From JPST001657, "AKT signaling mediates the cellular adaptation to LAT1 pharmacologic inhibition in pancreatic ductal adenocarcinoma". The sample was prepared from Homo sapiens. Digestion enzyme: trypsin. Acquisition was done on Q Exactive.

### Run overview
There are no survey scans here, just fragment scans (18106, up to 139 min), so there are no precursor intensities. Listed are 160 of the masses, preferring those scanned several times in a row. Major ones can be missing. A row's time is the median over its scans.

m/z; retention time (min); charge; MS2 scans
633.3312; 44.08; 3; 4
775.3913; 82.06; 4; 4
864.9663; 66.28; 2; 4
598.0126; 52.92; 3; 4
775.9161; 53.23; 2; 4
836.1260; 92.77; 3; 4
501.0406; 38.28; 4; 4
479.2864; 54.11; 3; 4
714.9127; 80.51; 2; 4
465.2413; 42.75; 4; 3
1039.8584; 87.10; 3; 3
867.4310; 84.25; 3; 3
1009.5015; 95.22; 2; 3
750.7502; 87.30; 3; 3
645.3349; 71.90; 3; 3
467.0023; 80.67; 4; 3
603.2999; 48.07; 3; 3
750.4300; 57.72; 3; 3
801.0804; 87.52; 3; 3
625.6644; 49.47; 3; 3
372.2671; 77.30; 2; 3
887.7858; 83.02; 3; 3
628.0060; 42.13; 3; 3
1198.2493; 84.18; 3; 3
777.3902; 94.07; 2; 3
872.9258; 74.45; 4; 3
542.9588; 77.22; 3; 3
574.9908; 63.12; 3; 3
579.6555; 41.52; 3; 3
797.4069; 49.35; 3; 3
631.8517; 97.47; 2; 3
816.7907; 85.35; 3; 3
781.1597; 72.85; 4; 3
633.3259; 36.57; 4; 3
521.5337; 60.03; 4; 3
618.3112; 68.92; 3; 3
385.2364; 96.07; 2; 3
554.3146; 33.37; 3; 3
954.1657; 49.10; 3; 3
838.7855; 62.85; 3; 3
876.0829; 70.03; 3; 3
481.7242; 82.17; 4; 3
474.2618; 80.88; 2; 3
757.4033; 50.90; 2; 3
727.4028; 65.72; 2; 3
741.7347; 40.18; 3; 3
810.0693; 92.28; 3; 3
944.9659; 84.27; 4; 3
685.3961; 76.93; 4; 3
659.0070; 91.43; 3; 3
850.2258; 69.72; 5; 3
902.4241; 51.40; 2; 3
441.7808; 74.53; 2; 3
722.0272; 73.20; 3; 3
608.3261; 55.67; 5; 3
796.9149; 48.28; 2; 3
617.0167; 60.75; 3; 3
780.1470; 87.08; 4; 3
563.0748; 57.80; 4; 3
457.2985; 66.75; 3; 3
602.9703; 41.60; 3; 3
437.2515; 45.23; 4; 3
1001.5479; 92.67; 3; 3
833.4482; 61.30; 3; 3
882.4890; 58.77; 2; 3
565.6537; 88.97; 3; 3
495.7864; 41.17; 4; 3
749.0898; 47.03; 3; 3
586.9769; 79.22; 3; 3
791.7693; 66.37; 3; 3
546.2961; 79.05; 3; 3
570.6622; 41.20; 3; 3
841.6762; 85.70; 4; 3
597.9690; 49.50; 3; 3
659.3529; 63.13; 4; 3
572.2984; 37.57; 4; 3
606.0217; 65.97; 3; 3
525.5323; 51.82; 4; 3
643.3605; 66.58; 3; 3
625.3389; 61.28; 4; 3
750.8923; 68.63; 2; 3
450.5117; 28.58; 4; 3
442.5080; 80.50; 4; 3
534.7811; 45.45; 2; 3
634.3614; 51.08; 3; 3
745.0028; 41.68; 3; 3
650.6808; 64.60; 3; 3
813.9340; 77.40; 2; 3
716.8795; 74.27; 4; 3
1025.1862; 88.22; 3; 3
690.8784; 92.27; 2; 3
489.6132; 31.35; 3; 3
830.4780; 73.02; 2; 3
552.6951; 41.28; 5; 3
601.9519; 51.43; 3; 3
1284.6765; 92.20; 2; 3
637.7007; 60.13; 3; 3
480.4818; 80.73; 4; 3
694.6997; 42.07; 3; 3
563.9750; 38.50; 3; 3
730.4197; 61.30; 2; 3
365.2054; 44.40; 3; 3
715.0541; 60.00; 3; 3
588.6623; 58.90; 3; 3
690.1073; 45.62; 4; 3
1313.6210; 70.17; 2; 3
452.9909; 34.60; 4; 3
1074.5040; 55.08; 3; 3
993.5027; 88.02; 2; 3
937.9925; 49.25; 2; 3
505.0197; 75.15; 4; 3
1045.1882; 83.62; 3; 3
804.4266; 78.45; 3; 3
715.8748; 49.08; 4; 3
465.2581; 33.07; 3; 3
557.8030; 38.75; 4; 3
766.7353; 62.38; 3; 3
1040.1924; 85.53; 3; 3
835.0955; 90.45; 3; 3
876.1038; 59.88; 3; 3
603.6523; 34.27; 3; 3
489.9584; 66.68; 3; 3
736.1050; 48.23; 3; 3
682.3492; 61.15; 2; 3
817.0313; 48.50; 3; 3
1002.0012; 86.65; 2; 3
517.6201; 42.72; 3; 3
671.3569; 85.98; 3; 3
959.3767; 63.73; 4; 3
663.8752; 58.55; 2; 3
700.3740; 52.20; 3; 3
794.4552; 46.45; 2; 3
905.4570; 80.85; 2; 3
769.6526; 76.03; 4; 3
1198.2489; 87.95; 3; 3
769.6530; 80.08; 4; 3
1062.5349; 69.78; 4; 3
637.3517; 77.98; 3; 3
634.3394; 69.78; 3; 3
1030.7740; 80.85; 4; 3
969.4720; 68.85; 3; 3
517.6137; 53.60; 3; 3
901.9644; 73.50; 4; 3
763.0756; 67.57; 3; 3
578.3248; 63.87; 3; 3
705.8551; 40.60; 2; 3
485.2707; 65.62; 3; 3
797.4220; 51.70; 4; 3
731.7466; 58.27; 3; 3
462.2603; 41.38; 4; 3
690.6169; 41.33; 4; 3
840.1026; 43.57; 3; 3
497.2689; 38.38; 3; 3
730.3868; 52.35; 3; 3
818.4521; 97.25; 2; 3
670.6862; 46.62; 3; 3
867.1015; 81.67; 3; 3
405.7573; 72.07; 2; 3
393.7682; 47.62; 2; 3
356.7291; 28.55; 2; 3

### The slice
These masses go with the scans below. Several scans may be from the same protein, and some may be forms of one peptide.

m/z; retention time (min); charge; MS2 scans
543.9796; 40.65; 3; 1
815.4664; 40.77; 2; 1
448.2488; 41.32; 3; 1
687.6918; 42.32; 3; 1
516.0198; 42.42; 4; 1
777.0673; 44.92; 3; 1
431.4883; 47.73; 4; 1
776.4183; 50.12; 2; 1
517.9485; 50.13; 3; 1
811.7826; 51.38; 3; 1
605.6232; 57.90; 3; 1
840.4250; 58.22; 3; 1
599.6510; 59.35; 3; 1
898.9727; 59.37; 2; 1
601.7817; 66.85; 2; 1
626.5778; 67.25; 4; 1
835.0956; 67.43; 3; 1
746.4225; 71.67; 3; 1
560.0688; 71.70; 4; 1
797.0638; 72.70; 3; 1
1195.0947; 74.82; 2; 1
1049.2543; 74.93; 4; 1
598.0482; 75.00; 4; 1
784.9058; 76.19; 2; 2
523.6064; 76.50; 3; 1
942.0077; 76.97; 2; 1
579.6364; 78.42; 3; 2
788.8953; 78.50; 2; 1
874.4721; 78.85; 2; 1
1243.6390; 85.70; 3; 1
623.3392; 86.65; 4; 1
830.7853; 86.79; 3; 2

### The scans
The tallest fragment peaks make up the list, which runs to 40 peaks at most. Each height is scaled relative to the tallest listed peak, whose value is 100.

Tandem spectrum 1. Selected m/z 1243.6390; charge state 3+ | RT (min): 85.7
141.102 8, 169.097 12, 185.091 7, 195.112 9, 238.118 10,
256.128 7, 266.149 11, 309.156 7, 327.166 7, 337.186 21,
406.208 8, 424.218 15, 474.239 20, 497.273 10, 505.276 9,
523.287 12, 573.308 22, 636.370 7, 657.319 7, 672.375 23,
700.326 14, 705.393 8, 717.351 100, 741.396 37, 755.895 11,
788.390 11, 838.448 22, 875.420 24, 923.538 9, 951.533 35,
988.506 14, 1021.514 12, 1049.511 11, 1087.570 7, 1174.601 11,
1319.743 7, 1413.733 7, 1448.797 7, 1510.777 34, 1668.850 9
Assigned peaks: none
Rank 1: unassigned

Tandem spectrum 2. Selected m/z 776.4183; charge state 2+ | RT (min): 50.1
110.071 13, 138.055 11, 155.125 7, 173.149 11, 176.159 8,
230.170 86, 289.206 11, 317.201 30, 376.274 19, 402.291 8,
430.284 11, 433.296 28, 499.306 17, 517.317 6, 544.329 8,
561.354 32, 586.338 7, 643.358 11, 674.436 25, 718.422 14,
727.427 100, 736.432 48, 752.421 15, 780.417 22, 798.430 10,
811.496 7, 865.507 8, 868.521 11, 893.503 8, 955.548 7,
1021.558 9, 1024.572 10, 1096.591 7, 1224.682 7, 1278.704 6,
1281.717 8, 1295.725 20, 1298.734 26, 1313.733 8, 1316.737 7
Assigned peaks: y1 (376.274), y2 (433.296), y3 (561.354), y4 (674.436), y5 (811.496), y6 (868.521), y7 (955.548), b1 (317.201), b2 (430.284), y3-17 (544.329), y8-98 (1024.572), b3-98 (499.306), b4-98 (586.338), b5-98 (643.358), b6-98 (780.417), b7-98 (893.503), b8-98 (1021.558), a1 (289.206), a2 (402.291), precursor-98^2 (727.427), imm H (110.071), intact tag (230.170)
Rank 1: [TMT6plex]-SLS[Phospho]SGHLQGK[TMT6plex] (fair); else [TMT6plex]-SLSS[Phospho]GHLQGK[TMT6plex] (speculative)

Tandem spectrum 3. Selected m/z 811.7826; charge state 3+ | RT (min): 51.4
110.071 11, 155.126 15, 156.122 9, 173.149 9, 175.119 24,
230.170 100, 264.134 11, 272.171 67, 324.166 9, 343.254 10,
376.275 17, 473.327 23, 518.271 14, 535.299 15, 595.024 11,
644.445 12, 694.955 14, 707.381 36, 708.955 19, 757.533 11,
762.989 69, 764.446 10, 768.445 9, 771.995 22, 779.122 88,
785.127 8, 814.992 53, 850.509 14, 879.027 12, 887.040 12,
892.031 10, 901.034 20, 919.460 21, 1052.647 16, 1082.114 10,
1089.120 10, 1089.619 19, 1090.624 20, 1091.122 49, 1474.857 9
Assigned peaks: y1 (175.119), y2 (272.171), b1 (343.254), b6^2 (708.955), b8^2 (814.992), b9^2 (850.509), b10^2 (901.034), y5-98 (535.299), y7-98 (707.381), y9-98 (919.460), b10-18^2 (892.031), precursor-98^3 (779.122), intact tag (230.170)
Rank 1: [TMT6plex]-LK[TMT6plex]TEK[TMT6plex]EPDATPPS[Phospho]PR (firm)

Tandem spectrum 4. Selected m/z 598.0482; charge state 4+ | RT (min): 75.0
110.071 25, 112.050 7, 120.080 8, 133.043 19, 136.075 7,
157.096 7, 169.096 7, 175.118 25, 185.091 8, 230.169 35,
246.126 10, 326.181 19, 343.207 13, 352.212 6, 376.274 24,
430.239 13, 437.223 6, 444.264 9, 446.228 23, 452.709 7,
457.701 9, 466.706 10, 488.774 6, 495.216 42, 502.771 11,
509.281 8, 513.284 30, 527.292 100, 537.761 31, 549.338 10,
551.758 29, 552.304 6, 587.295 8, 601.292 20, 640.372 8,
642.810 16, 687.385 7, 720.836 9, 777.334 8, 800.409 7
Assigned peaks: y1 (175.118), y3 (343.207), y4 (430.239), y5 (527.292), y6 (640.372), y7 (800.409), b2 (444.264), b6^2 (466.706), b7^2 (495.216), b8^2 (551.758), b9^2 (601.292), y3-17 (326.181), y5-18 (509.281), b3-98 (513.284), b5-18 (777.334), b6-18^2 (457.701), b7-98^2 (446.228), b8-98^2 (502.771), b9-98^2 (552.304), b10-18^2 (642.810), internal PS-28 (157.096), internal PA (169.096), internal PS (185.091), imm H (110.071), imm C(cam) (133.043), intact tag (230.169)
Rank 1: [TMT6plex]-VDS[Phospho]PSHGLVTSSLC[Carbamidomethyl]IPSPAR (firm)

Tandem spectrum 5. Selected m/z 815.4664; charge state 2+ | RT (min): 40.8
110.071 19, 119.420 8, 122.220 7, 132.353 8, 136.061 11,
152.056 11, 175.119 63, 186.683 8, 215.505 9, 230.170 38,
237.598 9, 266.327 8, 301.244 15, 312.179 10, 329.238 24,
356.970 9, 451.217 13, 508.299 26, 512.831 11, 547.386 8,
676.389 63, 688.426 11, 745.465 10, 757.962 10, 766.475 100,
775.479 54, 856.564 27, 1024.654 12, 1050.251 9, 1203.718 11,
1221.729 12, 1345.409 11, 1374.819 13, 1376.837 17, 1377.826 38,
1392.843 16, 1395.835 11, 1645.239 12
Assigned peaks: y1 (175.119), y2 (312.179), y4 (508.299), y6 (676.389), b1 (329.238), y9-98 (1203.718), b4-98 (856.564), b6-98 (1024.654), b6-98^2 (512.831), a1 (301.244), precursor-98^2 (766.475), imm H (110.071), intact tag (230.170)
Rank 1: [TMT6plex]-VTK[TMT6plex]S[Phospho]PAPVHR (good)

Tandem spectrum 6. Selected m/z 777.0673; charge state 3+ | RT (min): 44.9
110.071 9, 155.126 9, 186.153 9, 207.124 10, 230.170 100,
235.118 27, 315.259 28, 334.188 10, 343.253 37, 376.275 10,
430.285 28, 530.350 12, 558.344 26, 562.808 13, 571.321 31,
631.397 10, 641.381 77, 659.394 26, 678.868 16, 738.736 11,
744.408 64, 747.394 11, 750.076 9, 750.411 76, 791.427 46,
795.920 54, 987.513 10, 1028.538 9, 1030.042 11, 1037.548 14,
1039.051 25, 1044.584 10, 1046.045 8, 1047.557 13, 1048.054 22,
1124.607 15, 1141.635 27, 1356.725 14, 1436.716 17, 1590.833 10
Assigned peaks: y1 (376.275), y5 (791.427), y7 (1044.584), y8 (1141.635), y8^2 (571.321), y10 (1356.725), y10^2 (678.868), y11^2 (747.394), y12 (1590.833), y12^2 (795.920), b1 (343.253), b2 (430.285), b3 (558.344), y8-17 (1124.607), y8-17^2 (562.808), b4-98 (641.381), a1 (315.259), a3 (530.350), precursor-98^3 (744.408), internal PH-28 (207.124), internal PH (235.118), imm H (110.071), intact tag (230.170)
Rank 1: [TMT6plex]-LSQT[Phospho]PHSQPPRPGTC[Carbamidomethyl]K[TMT6plex] (firm)

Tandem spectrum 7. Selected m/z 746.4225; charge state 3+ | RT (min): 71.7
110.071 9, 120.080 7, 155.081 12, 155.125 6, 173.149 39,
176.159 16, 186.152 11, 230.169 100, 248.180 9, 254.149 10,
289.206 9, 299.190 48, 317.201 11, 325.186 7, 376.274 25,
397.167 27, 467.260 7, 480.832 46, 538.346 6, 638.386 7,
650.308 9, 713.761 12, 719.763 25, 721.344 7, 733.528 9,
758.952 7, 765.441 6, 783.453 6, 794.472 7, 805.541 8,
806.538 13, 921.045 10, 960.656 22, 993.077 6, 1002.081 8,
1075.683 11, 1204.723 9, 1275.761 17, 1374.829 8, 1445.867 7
Assigned peaks: y1 (376.274), y2 (733.528), y5 (960.656), y5^2 (480.832), y6 (1075.683), y6^2 (538.346), y7 (1204.723), y8 (1275.761), y8^2 (638.386), y9 (1374.829), y10 (1445.867), y11^2 (758.952), y12^2 (794.472), y15^2 (921.045), b1 (397.167), b4 (650.308), b5 (721.344), b7-98 (765.441), precursor-98^3 (713.761), internal PG (155.081), internal PGV (254.149), internal PGVA (325.186), internal PGVAAA (467.260), intact tag (230.169)
Rank 1: [TMT6plex]-S[Phospho]PGVAAAVAEDGGLK[TMT6plex]K[TMT6plex] (firm)

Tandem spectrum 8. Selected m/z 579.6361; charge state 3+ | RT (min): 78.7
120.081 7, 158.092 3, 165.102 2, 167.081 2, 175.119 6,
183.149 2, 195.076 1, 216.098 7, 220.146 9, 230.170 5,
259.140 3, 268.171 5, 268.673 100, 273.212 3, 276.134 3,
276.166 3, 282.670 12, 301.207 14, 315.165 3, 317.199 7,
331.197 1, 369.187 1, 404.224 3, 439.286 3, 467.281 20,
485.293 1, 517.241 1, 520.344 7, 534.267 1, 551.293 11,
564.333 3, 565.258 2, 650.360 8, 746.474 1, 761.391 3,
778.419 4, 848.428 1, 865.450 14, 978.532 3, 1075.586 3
Assigned peaks: y1 (175.119), y2 (276.166), y3 (404.224), y4 (551.293), y5 (650.360), y6 (778.419), y7 (865.450), y8 (978.532), y9 (1075.586), b1 (301.207), b3 (565.258), y1-17 (158.092), y2-17 (259.140), y4-17 (534.267), y6-17 (761.391), y7-17 (848.428), b3-98 (467.281), b4-98 (564.333), a1 (273.212), internal SQV (315.165), imm F (120.081), intact tag (230.170)
Rank 1: [TMT6plex]-APS[Phospho]PPLSQVFQTR (firm)

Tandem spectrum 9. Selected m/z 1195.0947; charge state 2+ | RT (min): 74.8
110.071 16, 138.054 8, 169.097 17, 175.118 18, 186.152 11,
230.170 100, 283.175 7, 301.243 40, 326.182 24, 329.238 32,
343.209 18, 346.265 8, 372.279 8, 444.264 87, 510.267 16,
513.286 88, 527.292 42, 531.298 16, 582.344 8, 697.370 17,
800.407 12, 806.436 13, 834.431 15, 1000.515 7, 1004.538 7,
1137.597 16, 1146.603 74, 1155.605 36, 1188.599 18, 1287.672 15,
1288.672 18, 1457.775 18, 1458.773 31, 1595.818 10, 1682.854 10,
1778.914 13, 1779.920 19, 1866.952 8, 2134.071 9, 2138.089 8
The same neutral mass as scan 4, in a different charge state and at about the same time. Recurring here: that scan's b2, y1, y3, y5 and y7.
Assigned peaks: y1 (175.118), y3 (343.209), y5 (527.292), y7 (800.407), y9 (1000.515), y11 (1188.599), y12 (1287.672), y14 (1457.775), y17 (1778.914), b1 (329.238), b2 (444.264), y3-17 (326.182), y5-17 (510.267), b3-98 (513.286), b5-98 (697.370), b6-98 (834.431), b8-98 (1004.538), a1 (301.243), internal PA (169.097), imm H (110.071), intact tag (230.170), y12 13C (1288.672), y14 13C (1458.773), y17 13C (1779.920)
Rank 1: [TMT6plex]-VDS[Phospho]PSHGLVTSSLC[Carbamidomethyl]IPSPAR (good); else [TMT6plex]-VDSPS[Phospho]HGLVTSSLC[Carbamidomethyl]IPSPAR (speculative)

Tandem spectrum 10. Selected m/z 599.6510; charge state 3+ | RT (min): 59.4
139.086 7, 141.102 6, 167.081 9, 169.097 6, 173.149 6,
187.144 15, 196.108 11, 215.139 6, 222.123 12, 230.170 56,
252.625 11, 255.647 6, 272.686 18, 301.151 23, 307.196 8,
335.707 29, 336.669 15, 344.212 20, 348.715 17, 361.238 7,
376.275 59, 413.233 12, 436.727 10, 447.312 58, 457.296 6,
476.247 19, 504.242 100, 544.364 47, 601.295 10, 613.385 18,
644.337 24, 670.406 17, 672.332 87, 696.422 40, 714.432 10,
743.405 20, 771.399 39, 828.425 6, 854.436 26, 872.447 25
Assigned peaks: y1 (376.275), y2 (447.312), y3 (544.364), y3^2 (272.686), b1 (344.212), b2 (504.242), b3 (601.295), b4 (672.332), b5 (771.399), b6 (872.447), y4-98 (613.385), y4-98^2 (307.196), y5-98 (714.432), b6-18 (854.436), a2 (476.247), a4 (644.337), a5 (743.405), internal PA-28 (141.102), internal PA (169.097), internal TL-28 (187.144), internal TL (215.139), intact tag (230.170)
Rank 1: [TMT6plex]-NC[Carbamidomethyl]PAVTLTS[Phospho]PAK[TMT6plex] (firm)

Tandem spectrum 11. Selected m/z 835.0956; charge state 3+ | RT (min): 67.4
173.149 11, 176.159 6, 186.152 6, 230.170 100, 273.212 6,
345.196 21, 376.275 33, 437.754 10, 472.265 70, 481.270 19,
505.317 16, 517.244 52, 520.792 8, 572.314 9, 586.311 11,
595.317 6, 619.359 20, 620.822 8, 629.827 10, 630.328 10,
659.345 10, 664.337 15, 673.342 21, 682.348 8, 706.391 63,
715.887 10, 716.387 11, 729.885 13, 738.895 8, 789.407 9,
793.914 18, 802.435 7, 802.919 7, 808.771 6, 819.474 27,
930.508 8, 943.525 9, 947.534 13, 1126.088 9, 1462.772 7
Assigned peaks: y1 (376.275), y2 (505.317), y3 (619.359), y4 (706.391), y5 (819.474), y6 (947.534), y11 (1462.772), b1 (345.196), b3 (517.244), b4^2 (437.754), y6-17 (930.508), b5-98 (943.525), b5-98^2 (472.265), b6-98^2 (520.792), b7-98^2 (586.311), b8-98^2 (629.827), b9-98^2 (673.342), b10-98^2 (729.885), b11-98^2 (793.914), precursor-98^3 (802.435), intact tag (230.170), b8-98^2 13C (630.328)
Rank 1: [TMT6plex]-DGDK[TMT6plex]S[Phospho]PMSSLQISNEK[TMT6plex] (firm)

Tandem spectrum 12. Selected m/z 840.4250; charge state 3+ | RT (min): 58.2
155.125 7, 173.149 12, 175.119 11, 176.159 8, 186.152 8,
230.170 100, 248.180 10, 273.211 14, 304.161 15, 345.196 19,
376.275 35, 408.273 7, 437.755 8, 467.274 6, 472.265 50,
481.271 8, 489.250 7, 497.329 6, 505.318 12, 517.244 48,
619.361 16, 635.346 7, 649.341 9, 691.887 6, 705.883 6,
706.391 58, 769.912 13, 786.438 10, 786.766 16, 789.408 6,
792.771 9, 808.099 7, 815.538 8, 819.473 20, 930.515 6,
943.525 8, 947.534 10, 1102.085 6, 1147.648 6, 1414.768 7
Compared with scan 11, the neutral mass is about 15.99 Da heavier. The peaks in common include that scan's b3, b4^2, y1, y2, y3, y4, y5 and y6.
Assigned peaks: y1 (376.275), y2 (505.318), y3 (619.361), y4 (706.391), y5 (819.473), y6 (947.534), y8 (1147.648), b1 (345.196), b3 (517.244), b4^2 (437.755), y6-17 (930.515), y11-64 (1414.768), b5-98 (943.525), b5-98^2 (472.265), a3 (489.250), intact tag (230.170)
Rank 1: [TMT6plex]-DGDK[TMT6plex]S[Phospho]PM[Oxidation]SSLQISNEK[TMT6plex] (good); else [TMT6plex]-DGDK[TMT6plex]SPM[Oxidation]S[Phospho]SLQISNEK[TMT6plex] (speculative)

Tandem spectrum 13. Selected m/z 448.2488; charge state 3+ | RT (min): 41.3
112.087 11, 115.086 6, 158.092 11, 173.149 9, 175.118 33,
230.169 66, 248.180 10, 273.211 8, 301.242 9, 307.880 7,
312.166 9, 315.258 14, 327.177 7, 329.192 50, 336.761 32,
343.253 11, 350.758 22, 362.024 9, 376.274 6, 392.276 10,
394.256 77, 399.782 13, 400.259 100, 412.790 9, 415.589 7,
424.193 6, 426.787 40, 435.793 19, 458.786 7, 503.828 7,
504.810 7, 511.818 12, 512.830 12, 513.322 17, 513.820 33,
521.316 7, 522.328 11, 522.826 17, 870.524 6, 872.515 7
Assigned peaks: y1 (175.118), y3 (329.192), b1 (343.253), b2^2 (350.758), y1-17 (158.092), y3-17 (312.166), b4-98^2 (458.786), a1 (315.258), precursor-98^3 (415.589), imm R-17 (112.087), intact tag (230.169)
Rank 1: [TMT6plex]-LK[TMT6plex]M[Oxidation]S[Phospho]PGR (firm)

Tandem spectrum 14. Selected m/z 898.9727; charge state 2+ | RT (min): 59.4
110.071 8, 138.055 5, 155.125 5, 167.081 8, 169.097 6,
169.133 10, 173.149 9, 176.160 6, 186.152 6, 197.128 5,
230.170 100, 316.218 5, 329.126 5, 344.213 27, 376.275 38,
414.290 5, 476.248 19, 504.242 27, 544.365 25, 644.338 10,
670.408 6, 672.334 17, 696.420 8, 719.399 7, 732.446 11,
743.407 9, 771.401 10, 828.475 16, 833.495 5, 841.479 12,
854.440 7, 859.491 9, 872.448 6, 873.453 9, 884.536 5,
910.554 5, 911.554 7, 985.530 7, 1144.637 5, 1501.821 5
Same neutral mass as scan 10, at another charge and at about the same time. Shared peaks include scan 10's b1, b2, b4, b5, b6, y1 and y3.
Assigned peaks: y1 (376.275), y3 (544.365), b1 (344.213), b2 (504.242), b4 (672.334), b5 (771.401), b6 (872.448), b7 (985.530), b6-18 (854.440), a1 (316.218), a2 (476.248), a4 (644.338), a5 (743.407), internal C[Carbamidomethyl]PA (329.126), intact tag (230.170)
Rank 1: [TMT6plex]-NC[Carbamidomethyl]PAVTLTS[Phospho]PAK[TMT6plex] (fair); else [TMT6plex]-NC[Carbamidomethyl]PAVTLT[Phospho]SPAK[TMT6plex] (speculative)

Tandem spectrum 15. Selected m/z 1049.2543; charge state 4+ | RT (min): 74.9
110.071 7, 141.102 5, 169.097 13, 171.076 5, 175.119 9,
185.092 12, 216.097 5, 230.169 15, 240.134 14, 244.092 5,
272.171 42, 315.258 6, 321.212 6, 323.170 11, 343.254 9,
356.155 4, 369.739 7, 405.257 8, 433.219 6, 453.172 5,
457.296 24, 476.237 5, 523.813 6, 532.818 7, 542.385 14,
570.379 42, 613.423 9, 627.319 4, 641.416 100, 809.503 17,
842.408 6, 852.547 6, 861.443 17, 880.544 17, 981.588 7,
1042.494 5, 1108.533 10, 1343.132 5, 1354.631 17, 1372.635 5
Assigned peaks: y1 (175.119), y2 (272.171), b1 (343.254), b2 (457.296), b3 (570.379), b4 (641.416), b6 (809.503), b7 (880.544), b8 (981.588), y6-98 (627.319), y8-98 (842.408), y10-98 (1042.494), y13-98 (1354.631), a1 (315.258), a3 (542.385), a4 (613.423), a7 (852.547), internal AP-28 (141.102), internal AP (169.097), internal PS (185.092), internal TN (216.097), internal APA (240.134), internal NE (244.092), internal PSGN (356.155), internal PPTH (433.219), imm H (110.071), intact tag (230.169)
Rank 1: [TMT6plex]-LNLAPAATTSNEPSGNNPPTHLSLDPTNAENTASQS[Phospho]PR (fair); else [TMT6plex]-LNLAPAATTSNEPSGNNPPTHLSLDPTNAENTAS[Phospho]QSPR (speculative)

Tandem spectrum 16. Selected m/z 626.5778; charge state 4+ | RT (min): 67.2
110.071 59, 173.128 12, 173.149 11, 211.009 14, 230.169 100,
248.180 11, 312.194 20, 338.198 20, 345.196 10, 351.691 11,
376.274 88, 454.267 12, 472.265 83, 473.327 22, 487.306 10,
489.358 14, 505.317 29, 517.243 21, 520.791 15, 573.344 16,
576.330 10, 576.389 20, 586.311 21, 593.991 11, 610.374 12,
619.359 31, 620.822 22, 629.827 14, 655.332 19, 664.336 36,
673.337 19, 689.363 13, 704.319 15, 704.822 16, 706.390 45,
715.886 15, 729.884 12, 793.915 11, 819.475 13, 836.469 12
The same neutral mass as scan 11, at another charge and at about the same time. The peaks in common include scan 11's b1, b3, y1, y2, y3, y4 and y5.
Assigned peaks: y1 (376.274), y2 (505.317), y3 (619.359), y4 (706.390), y5 (819.475), b1 (345.196), b3 (517.243), y2-18 (487.306), y4-17 (689.363), b5-98^2 (472.265), b6-98^2 (520.791), b7-98^2 (586.311), b8-98^2 (629.827), b9-98^2 (673.337), b10-98^2 (729.884), b11-98^2 (793.915), intact tag (230.169)
Rank 1: [TMT6plex]-DGDK[TMT6plex]S[Phospho]PMSSLQISNEK[TMT6plex] (good)

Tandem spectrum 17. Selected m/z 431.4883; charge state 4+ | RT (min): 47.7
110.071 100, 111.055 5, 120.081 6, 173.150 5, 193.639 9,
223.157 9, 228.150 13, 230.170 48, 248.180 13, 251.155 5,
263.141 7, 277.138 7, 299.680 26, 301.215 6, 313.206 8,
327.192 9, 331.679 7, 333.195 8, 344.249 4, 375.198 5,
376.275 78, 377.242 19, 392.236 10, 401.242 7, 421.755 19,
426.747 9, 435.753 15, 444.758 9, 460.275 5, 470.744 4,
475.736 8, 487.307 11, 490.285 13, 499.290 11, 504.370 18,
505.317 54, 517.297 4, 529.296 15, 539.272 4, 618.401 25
Assigned peaks: y1 (376.275), y2 (505.317), y3 (618.401), y7^2 (529.296), b1^2 (193.639), b2^2 (277.138), y2-18 (487.307), b2-98^2 (228.150), b4-18^2 (375.198), b5-98^2 (392.236), b6-98^2 (435.753), b6-18^2 (475.736), imm H (110.071), intact tag (230.170)
Rank 1: [TMT6plex]-RS[Phospho]LTNSHLEK[TMT6plex] (good)

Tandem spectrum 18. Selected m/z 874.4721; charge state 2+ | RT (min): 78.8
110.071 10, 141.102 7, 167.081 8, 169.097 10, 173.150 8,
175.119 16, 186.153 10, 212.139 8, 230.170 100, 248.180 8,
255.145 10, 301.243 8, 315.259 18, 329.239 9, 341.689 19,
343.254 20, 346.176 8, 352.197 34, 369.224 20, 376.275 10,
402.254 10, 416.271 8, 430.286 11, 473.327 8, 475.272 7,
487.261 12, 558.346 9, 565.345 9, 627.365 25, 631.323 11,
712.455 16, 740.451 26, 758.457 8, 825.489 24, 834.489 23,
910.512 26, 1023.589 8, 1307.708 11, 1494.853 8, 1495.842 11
Assigned peaks: y1 (175.119), y3 (369.224), y5 (565.345), y8 (910.512), y9 (1023.589), b1 (343.254), b2 (430.286), b3 (558.346), y2-17 (255.145), y3-17 (352.197), y12-98 (1307.708), b4-98 (627.365), b5-98 (740.451), a1 (315.259), precursor-98^2 (825.489), internal PFT (346.176), intact tag (230.170)
Rank 1: [TMT6plex]-LSQS[Phospho]IPFTPVPPR (firm)

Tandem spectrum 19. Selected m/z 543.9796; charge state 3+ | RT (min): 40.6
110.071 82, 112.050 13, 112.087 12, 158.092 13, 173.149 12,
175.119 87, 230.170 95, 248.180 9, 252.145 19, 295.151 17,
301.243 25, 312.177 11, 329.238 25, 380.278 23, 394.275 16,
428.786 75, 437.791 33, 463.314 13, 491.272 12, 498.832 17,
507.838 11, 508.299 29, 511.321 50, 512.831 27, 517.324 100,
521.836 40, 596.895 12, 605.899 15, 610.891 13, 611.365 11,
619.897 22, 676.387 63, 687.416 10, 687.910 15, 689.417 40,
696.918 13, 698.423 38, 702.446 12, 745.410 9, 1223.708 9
Same neutral mass as scan 5, at another charge and at about the same time. The peaks in common include that scan's b1, y1, y2, y4 and y6.
Assigned peaks: y1 (175.119), y2 (312.177), y4 (508.299), y6 (676.387), b1 (329.238), b3^2 (394.275), y1-17 (158.092), y2-17 (295.151), y4-17 (491.272), y7-98 (745.410), b4-98^2 (428.786), b6-98^2 (512.831), b8-98^2 (610.891), a1 (301.243), precursor-98^3 (511.321), imm H (110.071), imm R-17 (112.087), intact tag (230.170)
Rank 1: [TMT6plex]-VTK[TMT6plex]S[Phospho]PAPVHR (firm)

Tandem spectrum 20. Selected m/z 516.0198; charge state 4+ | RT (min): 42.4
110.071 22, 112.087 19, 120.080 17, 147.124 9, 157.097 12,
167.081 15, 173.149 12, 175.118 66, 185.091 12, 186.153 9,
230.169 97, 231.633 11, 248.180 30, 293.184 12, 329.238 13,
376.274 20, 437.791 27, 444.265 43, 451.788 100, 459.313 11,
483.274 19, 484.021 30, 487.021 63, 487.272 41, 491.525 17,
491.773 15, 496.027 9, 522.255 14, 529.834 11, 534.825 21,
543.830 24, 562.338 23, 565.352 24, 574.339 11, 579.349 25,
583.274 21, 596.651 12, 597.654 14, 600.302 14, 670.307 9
Assigned peaks: y1 (175.118), y3^2 (231.633), b1 (329.238), b2 (444.265), b4^2 (451.788), b6^2 (543.830), b7^2 (579.349), b6-18^2 (534.825), precursor-98^4 (491.525), internal DTK[TMT6plex] (574.339), imm R-17 (112.087), intact tag (230.169), precursor-98^4 13C (491.773)
Rank 1: [TMT6plex]-VDTK[TMT6plex]PSATSSS[Phospho]MRR (speculative); else [TMT6plex]-VDTK[TMT6plex]PSATS[Phospho]SSMRR (speculative); else [TMT6plex]-VDTK[TMT6plex]PSAT[Phospho]SSSMRR (speculative); else [TMT6plex]-VDTK[TMT6plex]PSATSS[Phospho]SMRR (speculative)

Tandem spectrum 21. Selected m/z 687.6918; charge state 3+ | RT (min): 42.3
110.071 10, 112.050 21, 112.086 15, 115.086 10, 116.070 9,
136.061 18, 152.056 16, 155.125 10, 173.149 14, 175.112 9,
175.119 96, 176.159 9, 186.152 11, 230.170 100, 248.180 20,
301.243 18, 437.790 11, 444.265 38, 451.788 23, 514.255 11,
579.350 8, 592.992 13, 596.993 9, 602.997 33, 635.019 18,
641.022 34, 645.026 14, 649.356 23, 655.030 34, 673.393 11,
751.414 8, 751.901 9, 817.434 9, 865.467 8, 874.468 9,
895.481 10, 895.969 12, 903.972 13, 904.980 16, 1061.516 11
Assigned peaks: y1 (175.119), b2 (444.265), b4^2 (451.788), b7^2 (579.350), b9^2 (673.393), y10-98 (1061.516), b11-98^2 (751.414), a1 (301.243), precursor-98^3 (655.030), imm R-17 (112.086), intact tag (230.170)
Rank 1: [TMT6plex]-VDTK[TMT6plex]PSATSSS[Phospho]MRR (speculative); else [TMT6plex]-VDTK[TMT6plex]PSATSS[Phospho]SMRR (speculative); else [TMT6plex]-VDTK[TMT6plex]PSATS[Phospho]SSMRR (speculative); else [TMT6plex]-VDTK[TMT6plex]PSAT[Phospho]SSSMRR (speculative)

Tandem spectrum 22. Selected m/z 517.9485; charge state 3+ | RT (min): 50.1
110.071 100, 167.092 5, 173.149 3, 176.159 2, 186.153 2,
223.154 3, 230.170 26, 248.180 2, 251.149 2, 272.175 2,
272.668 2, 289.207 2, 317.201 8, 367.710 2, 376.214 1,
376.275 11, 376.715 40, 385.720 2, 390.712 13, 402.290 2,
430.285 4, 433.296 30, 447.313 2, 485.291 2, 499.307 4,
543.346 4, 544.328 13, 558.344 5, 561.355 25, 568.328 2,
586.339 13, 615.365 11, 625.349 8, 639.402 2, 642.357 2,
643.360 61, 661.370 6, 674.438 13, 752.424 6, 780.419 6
Assigned peaks: y1 (376.275), y2 (433.296), y3 (561.355), y4 (674.438), b1 (317.201), b2 (430.285), y3-18 (543.346), y3-17 (544.328), y3-17^2 (272.668), b3-98 (499.307), b4-98 (586.339), b5-98 (643.360), b6-98 (780.419), b6-98^2 (390.712), a1 (289.207), a2 (402.290), precursor-98^3 (485.291), internal HL-28 (223.154), internal HL (251.149), imm H (110.071), intact tag (230.170)
Rank 1: [TMT6plex]-SLS[Phospho]SGHLQGK[TMT6plex] (fair); else [TMT6plex]-SLSS[Phospho]GHLQGK[TMT6plex] (speculative)

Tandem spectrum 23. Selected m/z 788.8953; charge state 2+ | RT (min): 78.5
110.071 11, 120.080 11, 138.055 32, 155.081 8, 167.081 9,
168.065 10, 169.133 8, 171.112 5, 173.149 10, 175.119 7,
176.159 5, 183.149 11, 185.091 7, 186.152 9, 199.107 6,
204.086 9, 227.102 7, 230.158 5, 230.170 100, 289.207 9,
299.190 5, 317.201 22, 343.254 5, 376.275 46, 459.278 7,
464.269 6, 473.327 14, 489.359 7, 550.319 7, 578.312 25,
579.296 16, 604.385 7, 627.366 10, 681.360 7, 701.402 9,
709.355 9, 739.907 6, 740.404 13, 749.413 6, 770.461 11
Assigned peaks: y1 (376.275), y3 (604.385), b1 (317.201), b2 (464.269), b3 (578.312), b4 (709.355), y5-98 (770.461), a1 (289.207), a3 (550.319), a4 (681.360), precursor-98^2 (739.907), imm F (120.080), intact tag (230.170)
Rank 1: [TMT6plex]-SFNMPS[Phospho]LDK[TMT6plex] (firm)

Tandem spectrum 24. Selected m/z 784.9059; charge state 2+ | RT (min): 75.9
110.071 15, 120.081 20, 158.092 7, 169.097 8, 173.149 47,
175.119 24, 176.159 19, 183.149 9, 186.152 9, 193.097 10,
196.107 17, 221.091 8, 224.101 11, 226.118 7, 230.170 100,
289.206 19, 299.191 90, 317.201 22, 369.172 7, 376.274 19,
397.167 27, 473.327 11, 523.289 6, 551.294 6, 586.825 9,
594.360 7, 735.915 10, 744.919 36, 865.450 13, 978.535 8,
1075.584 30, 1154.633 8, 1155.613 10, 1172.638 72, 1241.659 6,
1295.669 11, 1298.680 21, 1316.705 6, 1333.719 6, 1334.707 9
Compared with scan 8, this peptide measures about 168.09 Da lighter. Shared peaks include that scan's y1, y4, y7, y8 and y9. Shifted by that mass: that scan's b3 to 397.167 (b1 here).
Assigned peaks: y1 (175.119), y4 (551.294), y7 (865.450), y8 (978.535), y9 (1075.584), y10 (1172.638), y10^2 (586.825), b1 (397.167), y1-17 (158.092), y10-18 (1154.633), y10-17 (1155.613), a1 (369.172), precursor-98^2 (735.915), internal PPLSQ (523.289), imm F (120.081), intact tag (230.170)
Rank 1: [TMT6plex]-S[Phospho]PPLSQVFQTR (firm)

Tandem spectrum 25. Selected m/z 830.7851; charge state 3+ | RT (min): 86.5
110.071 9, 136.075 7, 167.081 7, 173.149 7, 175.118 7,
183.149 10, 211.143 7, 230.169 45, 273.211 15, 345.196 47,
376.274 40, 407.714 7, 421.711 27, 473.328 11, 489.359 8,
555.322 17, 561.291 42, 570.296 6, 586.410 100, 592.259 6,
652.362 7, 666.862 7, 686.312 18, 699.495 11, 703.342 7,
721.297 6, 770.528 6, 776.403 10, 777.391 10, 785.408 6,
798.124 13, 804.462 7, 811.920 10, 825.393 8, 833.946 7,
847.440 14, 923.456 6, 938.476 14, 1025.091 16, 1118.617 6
Assigned peaks: y1 (376.274), y2 (489.359), y3 (586.410), y4 (699.495), y5 (770.528), b1 (345.196), b4 (686.312), b5^2 (421.711), b12^2 (825.393), b6-17 (938.476), b8-98^2 (561.291), b12-98^2 (776.403), b13-98^2 (811.920), b14-98^2 (847.440), precursor-98^3 (798.124), internal IP-28 (183.149), internal IP (211.143), imm Y (136.075), intact tag (230.169)
Rank 1: [TMT6plex]-DPEDRIPS[Phospho]PLGYAAIPIK[TMT6plex] (firm)

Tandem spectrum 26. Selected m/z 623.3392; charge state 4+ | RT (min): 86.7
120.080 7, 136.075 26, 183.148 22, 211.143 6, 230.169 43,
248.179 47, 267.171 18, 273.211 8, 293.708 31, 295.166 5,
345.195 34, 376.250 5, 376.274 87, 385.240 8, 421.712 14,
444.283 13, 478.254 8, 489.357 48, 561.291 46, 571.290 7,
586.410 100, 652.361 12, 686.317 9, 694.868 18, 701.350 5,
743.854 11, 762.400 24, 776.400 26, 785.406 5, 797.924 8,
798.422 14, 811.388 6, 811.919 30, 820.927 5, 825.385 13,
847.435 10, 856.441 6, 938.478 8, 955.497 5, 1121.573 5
The same neutral mass as scan 25, in a different charge state and at about the same time. Shared peaks include that scan's b1, b4, b5^2, b12^2, y1, y2 and y3.
Assigned peaks: y1 (376.274), y2 (489.357), y3 (586.410), y3^2 (293.708), b1 (345.195), b3 (571.290), b4 (686.317), b5^2 (421.712), b6 (955.497), b6^2 (478.254), b11^2 (743.854), b12^2 (825.385), b6-17 (938.478), b8-98 (1121.573), b8-98^2 (561.291), b11-98^2 (694.868), b12-98^2 (776.400), b13-98^2 (811.919), b14-98^2 (847.435), internal IP-28 (183.148), internal IP (211.143), imm Y (136.075), intact tag (230.169)
Rank 1: [TMT6plex]-DPEDRIPS[Phospho]PLGYAAIPIK[TMT6plex] (firm)

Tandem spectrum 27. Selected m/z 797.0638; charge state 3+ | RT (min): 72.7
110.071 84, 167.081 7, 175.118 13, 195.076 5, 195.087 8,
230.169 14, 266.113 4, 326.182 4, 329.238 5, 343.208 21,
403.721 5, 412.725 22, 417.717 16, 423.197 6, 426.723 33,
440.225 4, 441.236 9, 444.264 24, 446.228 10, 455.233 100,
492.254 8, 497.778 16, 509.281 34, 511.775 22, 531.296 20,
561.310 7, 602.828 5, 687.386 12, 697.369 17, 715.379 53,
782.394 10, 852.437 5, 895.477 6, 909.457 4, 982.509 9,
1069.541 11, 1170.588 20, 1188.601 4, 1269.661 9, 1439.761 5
Same neutral mass as scan 9, at another charge, but 2 min earlier. A modification may sit on another residue here, which would move the fragments between the two sites. Recurring here: scan 9's b1, b2, y1 and y3.
Assigned peaks: y1 (175.118), y3 (343.208), b1 (329.238), b2 (444.264), b3 (531.296), b5 (715.379), b6 (852.437), b6^2 (426.723), b7 (909.457), b7^2 (455.233), b8^2 (511.775), b9^2 (561.310), y3-17 (326.182), y5-98 (509.281), y7-98 (782.394), y8-98 (895.477), y9-98 (982.509), y10-98 (1069.541), y11-98 (1170.588), y12-98 (1269.661), y14-98 (1439.761), b5-18 (697.369), b6-18^2 (417.717), b7-18^2 (446.228), b10-18^2 (602.828), a5 (687.386), internal HG (195.087), internal PSHGL (492.254), imm H (110.071), intact tag (230.169)
Rank 1: [TMT6plex]-VDSPSHGLVTSSLC[Carbamidomethyl]IPS[Phospho]PAR (firm)

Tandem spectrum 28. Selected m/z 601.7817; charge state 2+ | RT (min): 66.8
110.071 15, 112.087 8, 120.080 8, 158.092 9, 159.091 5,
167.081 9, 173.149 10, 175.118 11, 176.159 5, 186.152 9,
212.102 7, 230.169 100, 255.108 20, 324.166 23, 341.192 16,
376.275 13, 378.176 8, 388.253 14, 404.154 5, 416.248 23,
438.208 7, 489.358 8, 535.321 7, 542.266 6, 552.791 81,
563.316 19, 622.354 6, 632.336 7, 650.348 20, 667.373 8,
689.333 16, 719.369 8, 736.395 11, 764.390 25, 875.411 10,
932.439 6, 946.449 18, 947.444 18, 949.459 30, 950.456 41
Assigned peaks: y1 (175.118), b1 (416.248), b2 (563.316), b3 (650.348), b4 (764.390), y1-17 (158.092), y3-98 (341.192), y5-98 (542.266), y6-98 (689.333), b3-18 (632.336), a1 (388.253), a2 (535.321), a3 (622.354), a4 (736.395), precursor-98^2 (552.791), internal NP (212.102), imm R-17 (112.087), imm F (120.080), imm W (159.091), intact tag (230.169)
Rank 1: [TMT6plex]-WFSNPS[Phospho]R (firm)

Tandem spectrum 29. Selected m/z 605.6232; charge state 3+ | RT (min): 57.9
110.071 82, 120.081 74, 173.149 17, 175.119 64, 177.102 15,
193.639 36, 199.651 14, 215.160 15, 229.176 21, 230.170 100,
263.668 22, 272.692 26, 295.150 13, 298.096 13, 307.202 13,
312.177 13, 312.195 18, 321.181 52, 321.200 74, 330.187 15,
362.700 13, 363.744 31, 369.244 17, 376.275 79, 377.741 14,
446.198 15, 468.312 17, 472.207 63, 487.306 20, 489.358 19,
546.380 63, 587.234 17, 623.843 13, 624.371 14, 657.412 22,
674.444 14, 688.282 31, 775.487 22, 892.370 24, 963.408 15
Assigned peaks: y1 (175.119), y2 (312.177), y3 (472.207), y4 (587.234), y5 (688.282), y7 (892.370), y8 (963.408), b1^2 (193.639), y2-17 (295.150), b2-17 (468.312), b4-98^2 (321.200), b5-98^2 (377.741), internal C[Carbamidomethyl]H (298.096), imm H (110.071), imm F (120.081), intact tag (230.170)
Rank 1: [TMT6plex]-RVSS[Phospho]LAGFTDC[Carbamidomethyl]HR (good); else [TMT6plex]-RVS[Phospho]SLAGFTDC[Carbamidomethyl]HR (speculative)

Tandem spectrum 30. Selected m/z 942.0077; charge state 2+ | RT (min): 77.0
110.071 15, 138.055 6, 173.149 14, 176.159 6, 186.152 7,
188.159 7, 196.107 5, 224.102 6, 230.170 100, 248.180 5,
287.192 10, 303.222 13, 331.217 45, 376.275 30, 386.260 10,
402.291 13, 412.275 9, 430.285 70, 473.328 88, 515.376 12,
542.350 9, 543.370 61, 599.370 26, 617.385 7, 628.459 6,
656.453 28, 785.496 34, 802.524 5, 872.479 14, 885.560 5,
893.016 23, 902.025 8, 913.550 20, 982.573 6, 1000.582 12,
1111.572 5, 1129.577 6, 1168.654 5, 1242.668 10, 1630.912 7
Assigned peaks: y1 (376.275), y2 (473.328), b1 (331.217), b2 (430.285), b3 (543.370), b4 (656.453), b5 (785.496), b6 (913.550), b7 (1000.582), y3-98 (542.350), y4-98 (599.370), y6-98 (872.479), y8-98 (1129.577), y9-98 (1242.668), b2-18 (412.275), b7-18 (982.573), b8-18 (1168.654), a1 (303.222), a2 (402.291), a3 (515.376), a4 (628.459), a6 (885.560), precursor-98^2 (893.016), intact tag (230.170)
Rank 1: [TMT6plex]-TVIIEQSWGS[Phospho]PK[TMT6plex] (firm)

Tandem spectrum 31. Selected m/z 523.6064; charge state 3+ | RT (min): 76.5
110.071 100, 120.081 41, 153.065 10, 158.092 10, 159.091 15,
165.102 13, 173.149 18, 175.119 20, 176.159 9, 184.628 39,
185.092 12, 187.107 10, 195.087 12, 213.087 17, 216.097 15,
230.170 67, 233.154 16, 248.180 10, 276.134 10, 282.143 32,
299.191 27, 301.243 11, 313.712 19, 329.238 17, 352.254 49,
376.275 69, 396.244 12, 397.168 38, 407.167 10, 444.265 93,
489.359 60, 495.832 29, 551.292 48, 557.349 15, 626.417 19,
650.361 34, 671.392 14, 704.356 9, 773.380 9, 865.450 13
The same neutral mass as scan 24, at another charge. The peaks in common include scan 24's b1, y1, y4 and y7.
Assigned peaks: y1 (175.119), y4 (551.292), y5 (650.361), y7 (865.450), b1 (397.168), b4 (704.356), y1-17 (158.092), b2-98 (396.244), b5-18 (773.380), imm F (120.081), intact tag (230.170)
Rank 1: [TMT6plex]-S[Phospho]PPLSQVFQTR (firm)

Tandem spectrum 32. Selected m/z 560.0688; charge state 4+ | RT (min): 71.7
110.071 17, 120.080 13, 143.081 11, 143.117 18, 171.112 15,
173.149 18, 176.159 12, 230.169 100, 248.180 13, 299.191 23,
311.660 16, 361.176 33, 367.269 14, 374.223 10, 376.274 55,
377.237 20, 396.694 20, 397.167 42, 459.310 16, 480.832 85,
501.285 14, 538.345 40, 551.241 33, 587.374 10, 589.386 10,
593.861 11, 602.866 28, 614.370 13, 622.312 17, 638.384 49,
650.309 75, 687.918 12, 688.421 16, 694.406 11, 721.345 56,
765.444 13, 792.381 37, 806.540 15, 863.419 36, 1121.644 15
Same neutral mass as scan 7, at another charge and at about the same time. Recurring here: that scan's b1, b4, b5, y1, y5^2, y6^2 and y8^2.
Assigned peaks: y1 (376.274), y2^2 (367.269), y5^2 (480.832), y6^2 (538.345), y7^2 (602.866), y8^2 (638.384), y9^2 (687.918), y15^3 (614.370), b1 (397.167), b3 (551.241), b4 (650.309), b5 (721.345), b6 (792.381), b7 (863.419), y7-18^2 (593.861), b6-98 (694.406), b7-98 (765.444), a4 (622.312), internal AA (143.081), internal VA-28 (143.117), internal VA (171.112), intact tag (230.169), y9^2 13C (688.421)
Rank 1: [TMT6plex]-S[Phospho]PGVAAAVAEDGGLK[TMT6plex]K[TMT6plex] (firm)

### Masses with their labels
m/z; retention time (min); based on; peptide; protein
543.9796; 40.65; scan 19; [TMT6plex]-VTK[TMT6plex]S[Phospho]PAPVHR; EIF4ENIF1
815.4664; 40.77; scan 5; [TMT6plex]-VTK[TMT6plex]S[Phospho]PAPVHR; EIF4ENIF1
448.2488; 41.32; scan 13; [TMT6plex]-LK[TMT6plex]M[Oxidation]S[Phospho]PGR; TCF20
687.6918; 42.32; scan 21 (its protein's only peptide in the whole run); [TMT6plex]-VDTK[TMT6plex]PSATSSS[Phospho]MRR (site uncertain); SLC45A4 (rests on one peptide)
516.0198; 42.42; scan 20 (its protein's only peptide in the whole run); [TMT6plex]-VDTK[TMT6plex]PSATSSS[Phospho]MRR (site uncertain); SLC45A4 (rests on one peptide)
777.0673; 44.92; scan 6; [TMT6plex]-LSQT[Phospho]PHSQPPRPGTC[Carbamidomethyl]K[TMT6plex]; DAXX
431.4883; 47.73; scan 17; [TMT6plex]-RS[Phospho]LTNSHLEK[TMT6plex]; SLC38A1
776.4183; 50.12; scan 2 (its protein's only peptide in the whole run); [TMT6plex]-SLS[Phospho]SGHLQGK[TMT6plex] (site uncertain); CEP41 (rests on one peptide)
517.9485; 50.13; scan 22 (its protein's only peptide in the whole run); [TMT6plex]-SLS[Phospho]SGHLQGK[TMT6plex] (site uncertain); CEP41 (rests on one peptide)
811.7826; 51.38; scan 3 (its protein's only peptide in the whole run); [TMT6plex]-LK[TMT6plex]TEK[TMT6plex]EPDATPPS[Phospho]PR; ERCC5 (rests on one peptide)
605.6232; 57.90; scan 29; [TMT6plex]-RVSS[Phospho]LAGFTDC[Carbamidomethyl]HR (site uncertain); TRPM7
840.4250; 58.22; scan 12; [TMT6plex]-DGDK[TMT6plex]S[Phospho]PM[Oxidation]SSLQISNEK[TMT6plex] (site uncertain); DAXX
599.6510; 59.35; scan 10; [TMT6plex]-NC[Carbamidomethyl]PAVTLTS[Phospho]PAK[TMT6plex]; TCF20
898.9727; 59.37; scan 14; [TMT6plex]-NC[Carbamidomethyl]PAVTLTS[Phospho]PAK[TMT6plex] (site uncertain); TCF20
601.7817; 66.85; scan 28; [TMT6plex]-WFSNPS[Phospho]R; EIF4ENIF1
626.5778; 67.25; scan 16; [TMT6plex]-DGDK[TMT6plex]S[Phospho]PMSSLQISNEK[TMT6plex]; DAXX
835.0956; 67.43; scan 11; [TMT6plex]-DGDK[TMT6plex]S[Phospho]PMSSLQISNEK[TMT6plex]; DAXX
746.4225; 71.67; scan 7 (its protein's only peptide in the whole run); [TMT6plex]-S[Phospho]PGVAAAVAEDGGLK[TMT6plex]K[TMT6plex]; DCUN1D5 (rests on one peptide)
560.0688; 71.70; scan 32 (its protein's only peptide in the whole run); [TMT6plex]-S[Phospho]PGVAAAVAEDGGLK[TMT6plex]K[TMT6plex]; DCUN1D5 (rests on one peptide)
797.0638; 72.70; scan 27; [TMT6plex]-VDSPSHGLVTSSLC[Carbamidomethyl]IPS[Phospho]PAR; DAXX
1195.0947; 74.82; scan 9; [TMT6plex]-VDS[Phospho]PSHGLVTSSLC[Carbamidomethyl]IPSPAR (site uncertain); DAXX
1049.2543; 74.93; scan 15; [TMT6plex]-LNLAPAATTSNEPSGNNPPTHLSLDPTNAENTASQS[Phospho]PR (site uncertain); DAXX
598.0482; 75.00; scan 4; [TMT6plex]-VDS[Phospho]PSHGLVTSSLC[Carbamidomethyl]IPSPAR; DAXX
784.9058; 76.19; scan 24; [TMT6plex]-S[Phospho]PPLSQVFQTR; EIF4ENIF1
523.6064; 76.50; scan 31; [TMT6plex]-S[Phospho]PPLSQVFQTR; EIF4ENIF1
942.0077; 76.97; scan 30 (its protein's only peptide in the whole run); [TMT6plex]-TVIIEQSWGS[Phospho]PK[TMT6plex]; HSPD1 (rests on one peptide)
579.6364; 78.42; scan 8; [TMT6plex]-APS[Phospho]PPLSQVFQTR; EIF4ENIF1
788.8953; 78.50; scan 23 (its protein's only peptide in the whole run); [TMT6plex]-SFNMPS[Phospho]LDK[TMT6plex]; MIA2 (or a close relative) (rests on one peptide)
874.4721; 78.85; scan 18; [TMT6plex]-LSQS[Phospho]IPFTPVPPR; TRPM7
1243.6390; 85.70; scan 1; unlabelled; -
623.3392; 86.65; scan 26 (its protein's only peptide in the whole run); [TMT6plex]-DPEDRIPS[Phospho]PLGYAAIPIK[TMT6plex]; RRP7A (rests on one peptide)
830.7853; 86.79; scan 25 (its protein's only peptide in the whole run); [TMT6plex]-DPEDRIPS[Phospho]PLGYAAIPIK[TMT6plex]; RRP7A (rests on one peptide)

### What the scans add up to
- Scans 4, 6, 9, 11, 12, 15, 16 and 27: 4 peptides of Death domain-associated protein 6 (DAXX, Q9UER7). These scans cover residues 143-180, 491-506 and 686-721 of its 740 residues.
- Scans 5, 8, 19, 24, 28 and 31: 4 peptides of Eukaryotic translation initiation factor 4E transporter (EIF4ENIF1, Q9NRA8). These scans cover residues 340-346, 562-574 and 667-676 of its 985 residues.
- Scans 10, 13 and 14: 2 peptides of Transcription factor 20 (TCF20, Q9UGU0). These scans cover residues 1016-1022 and 1327-1338 of its 1960 residues.
- Scans 18 and 29: 2 peptides of Transient receptor potential cation channel subfamily M member 7 (TRPM7, Q96QT4). These scans cover residues 1474-1486 and 1566-1578 of its 1865 residues.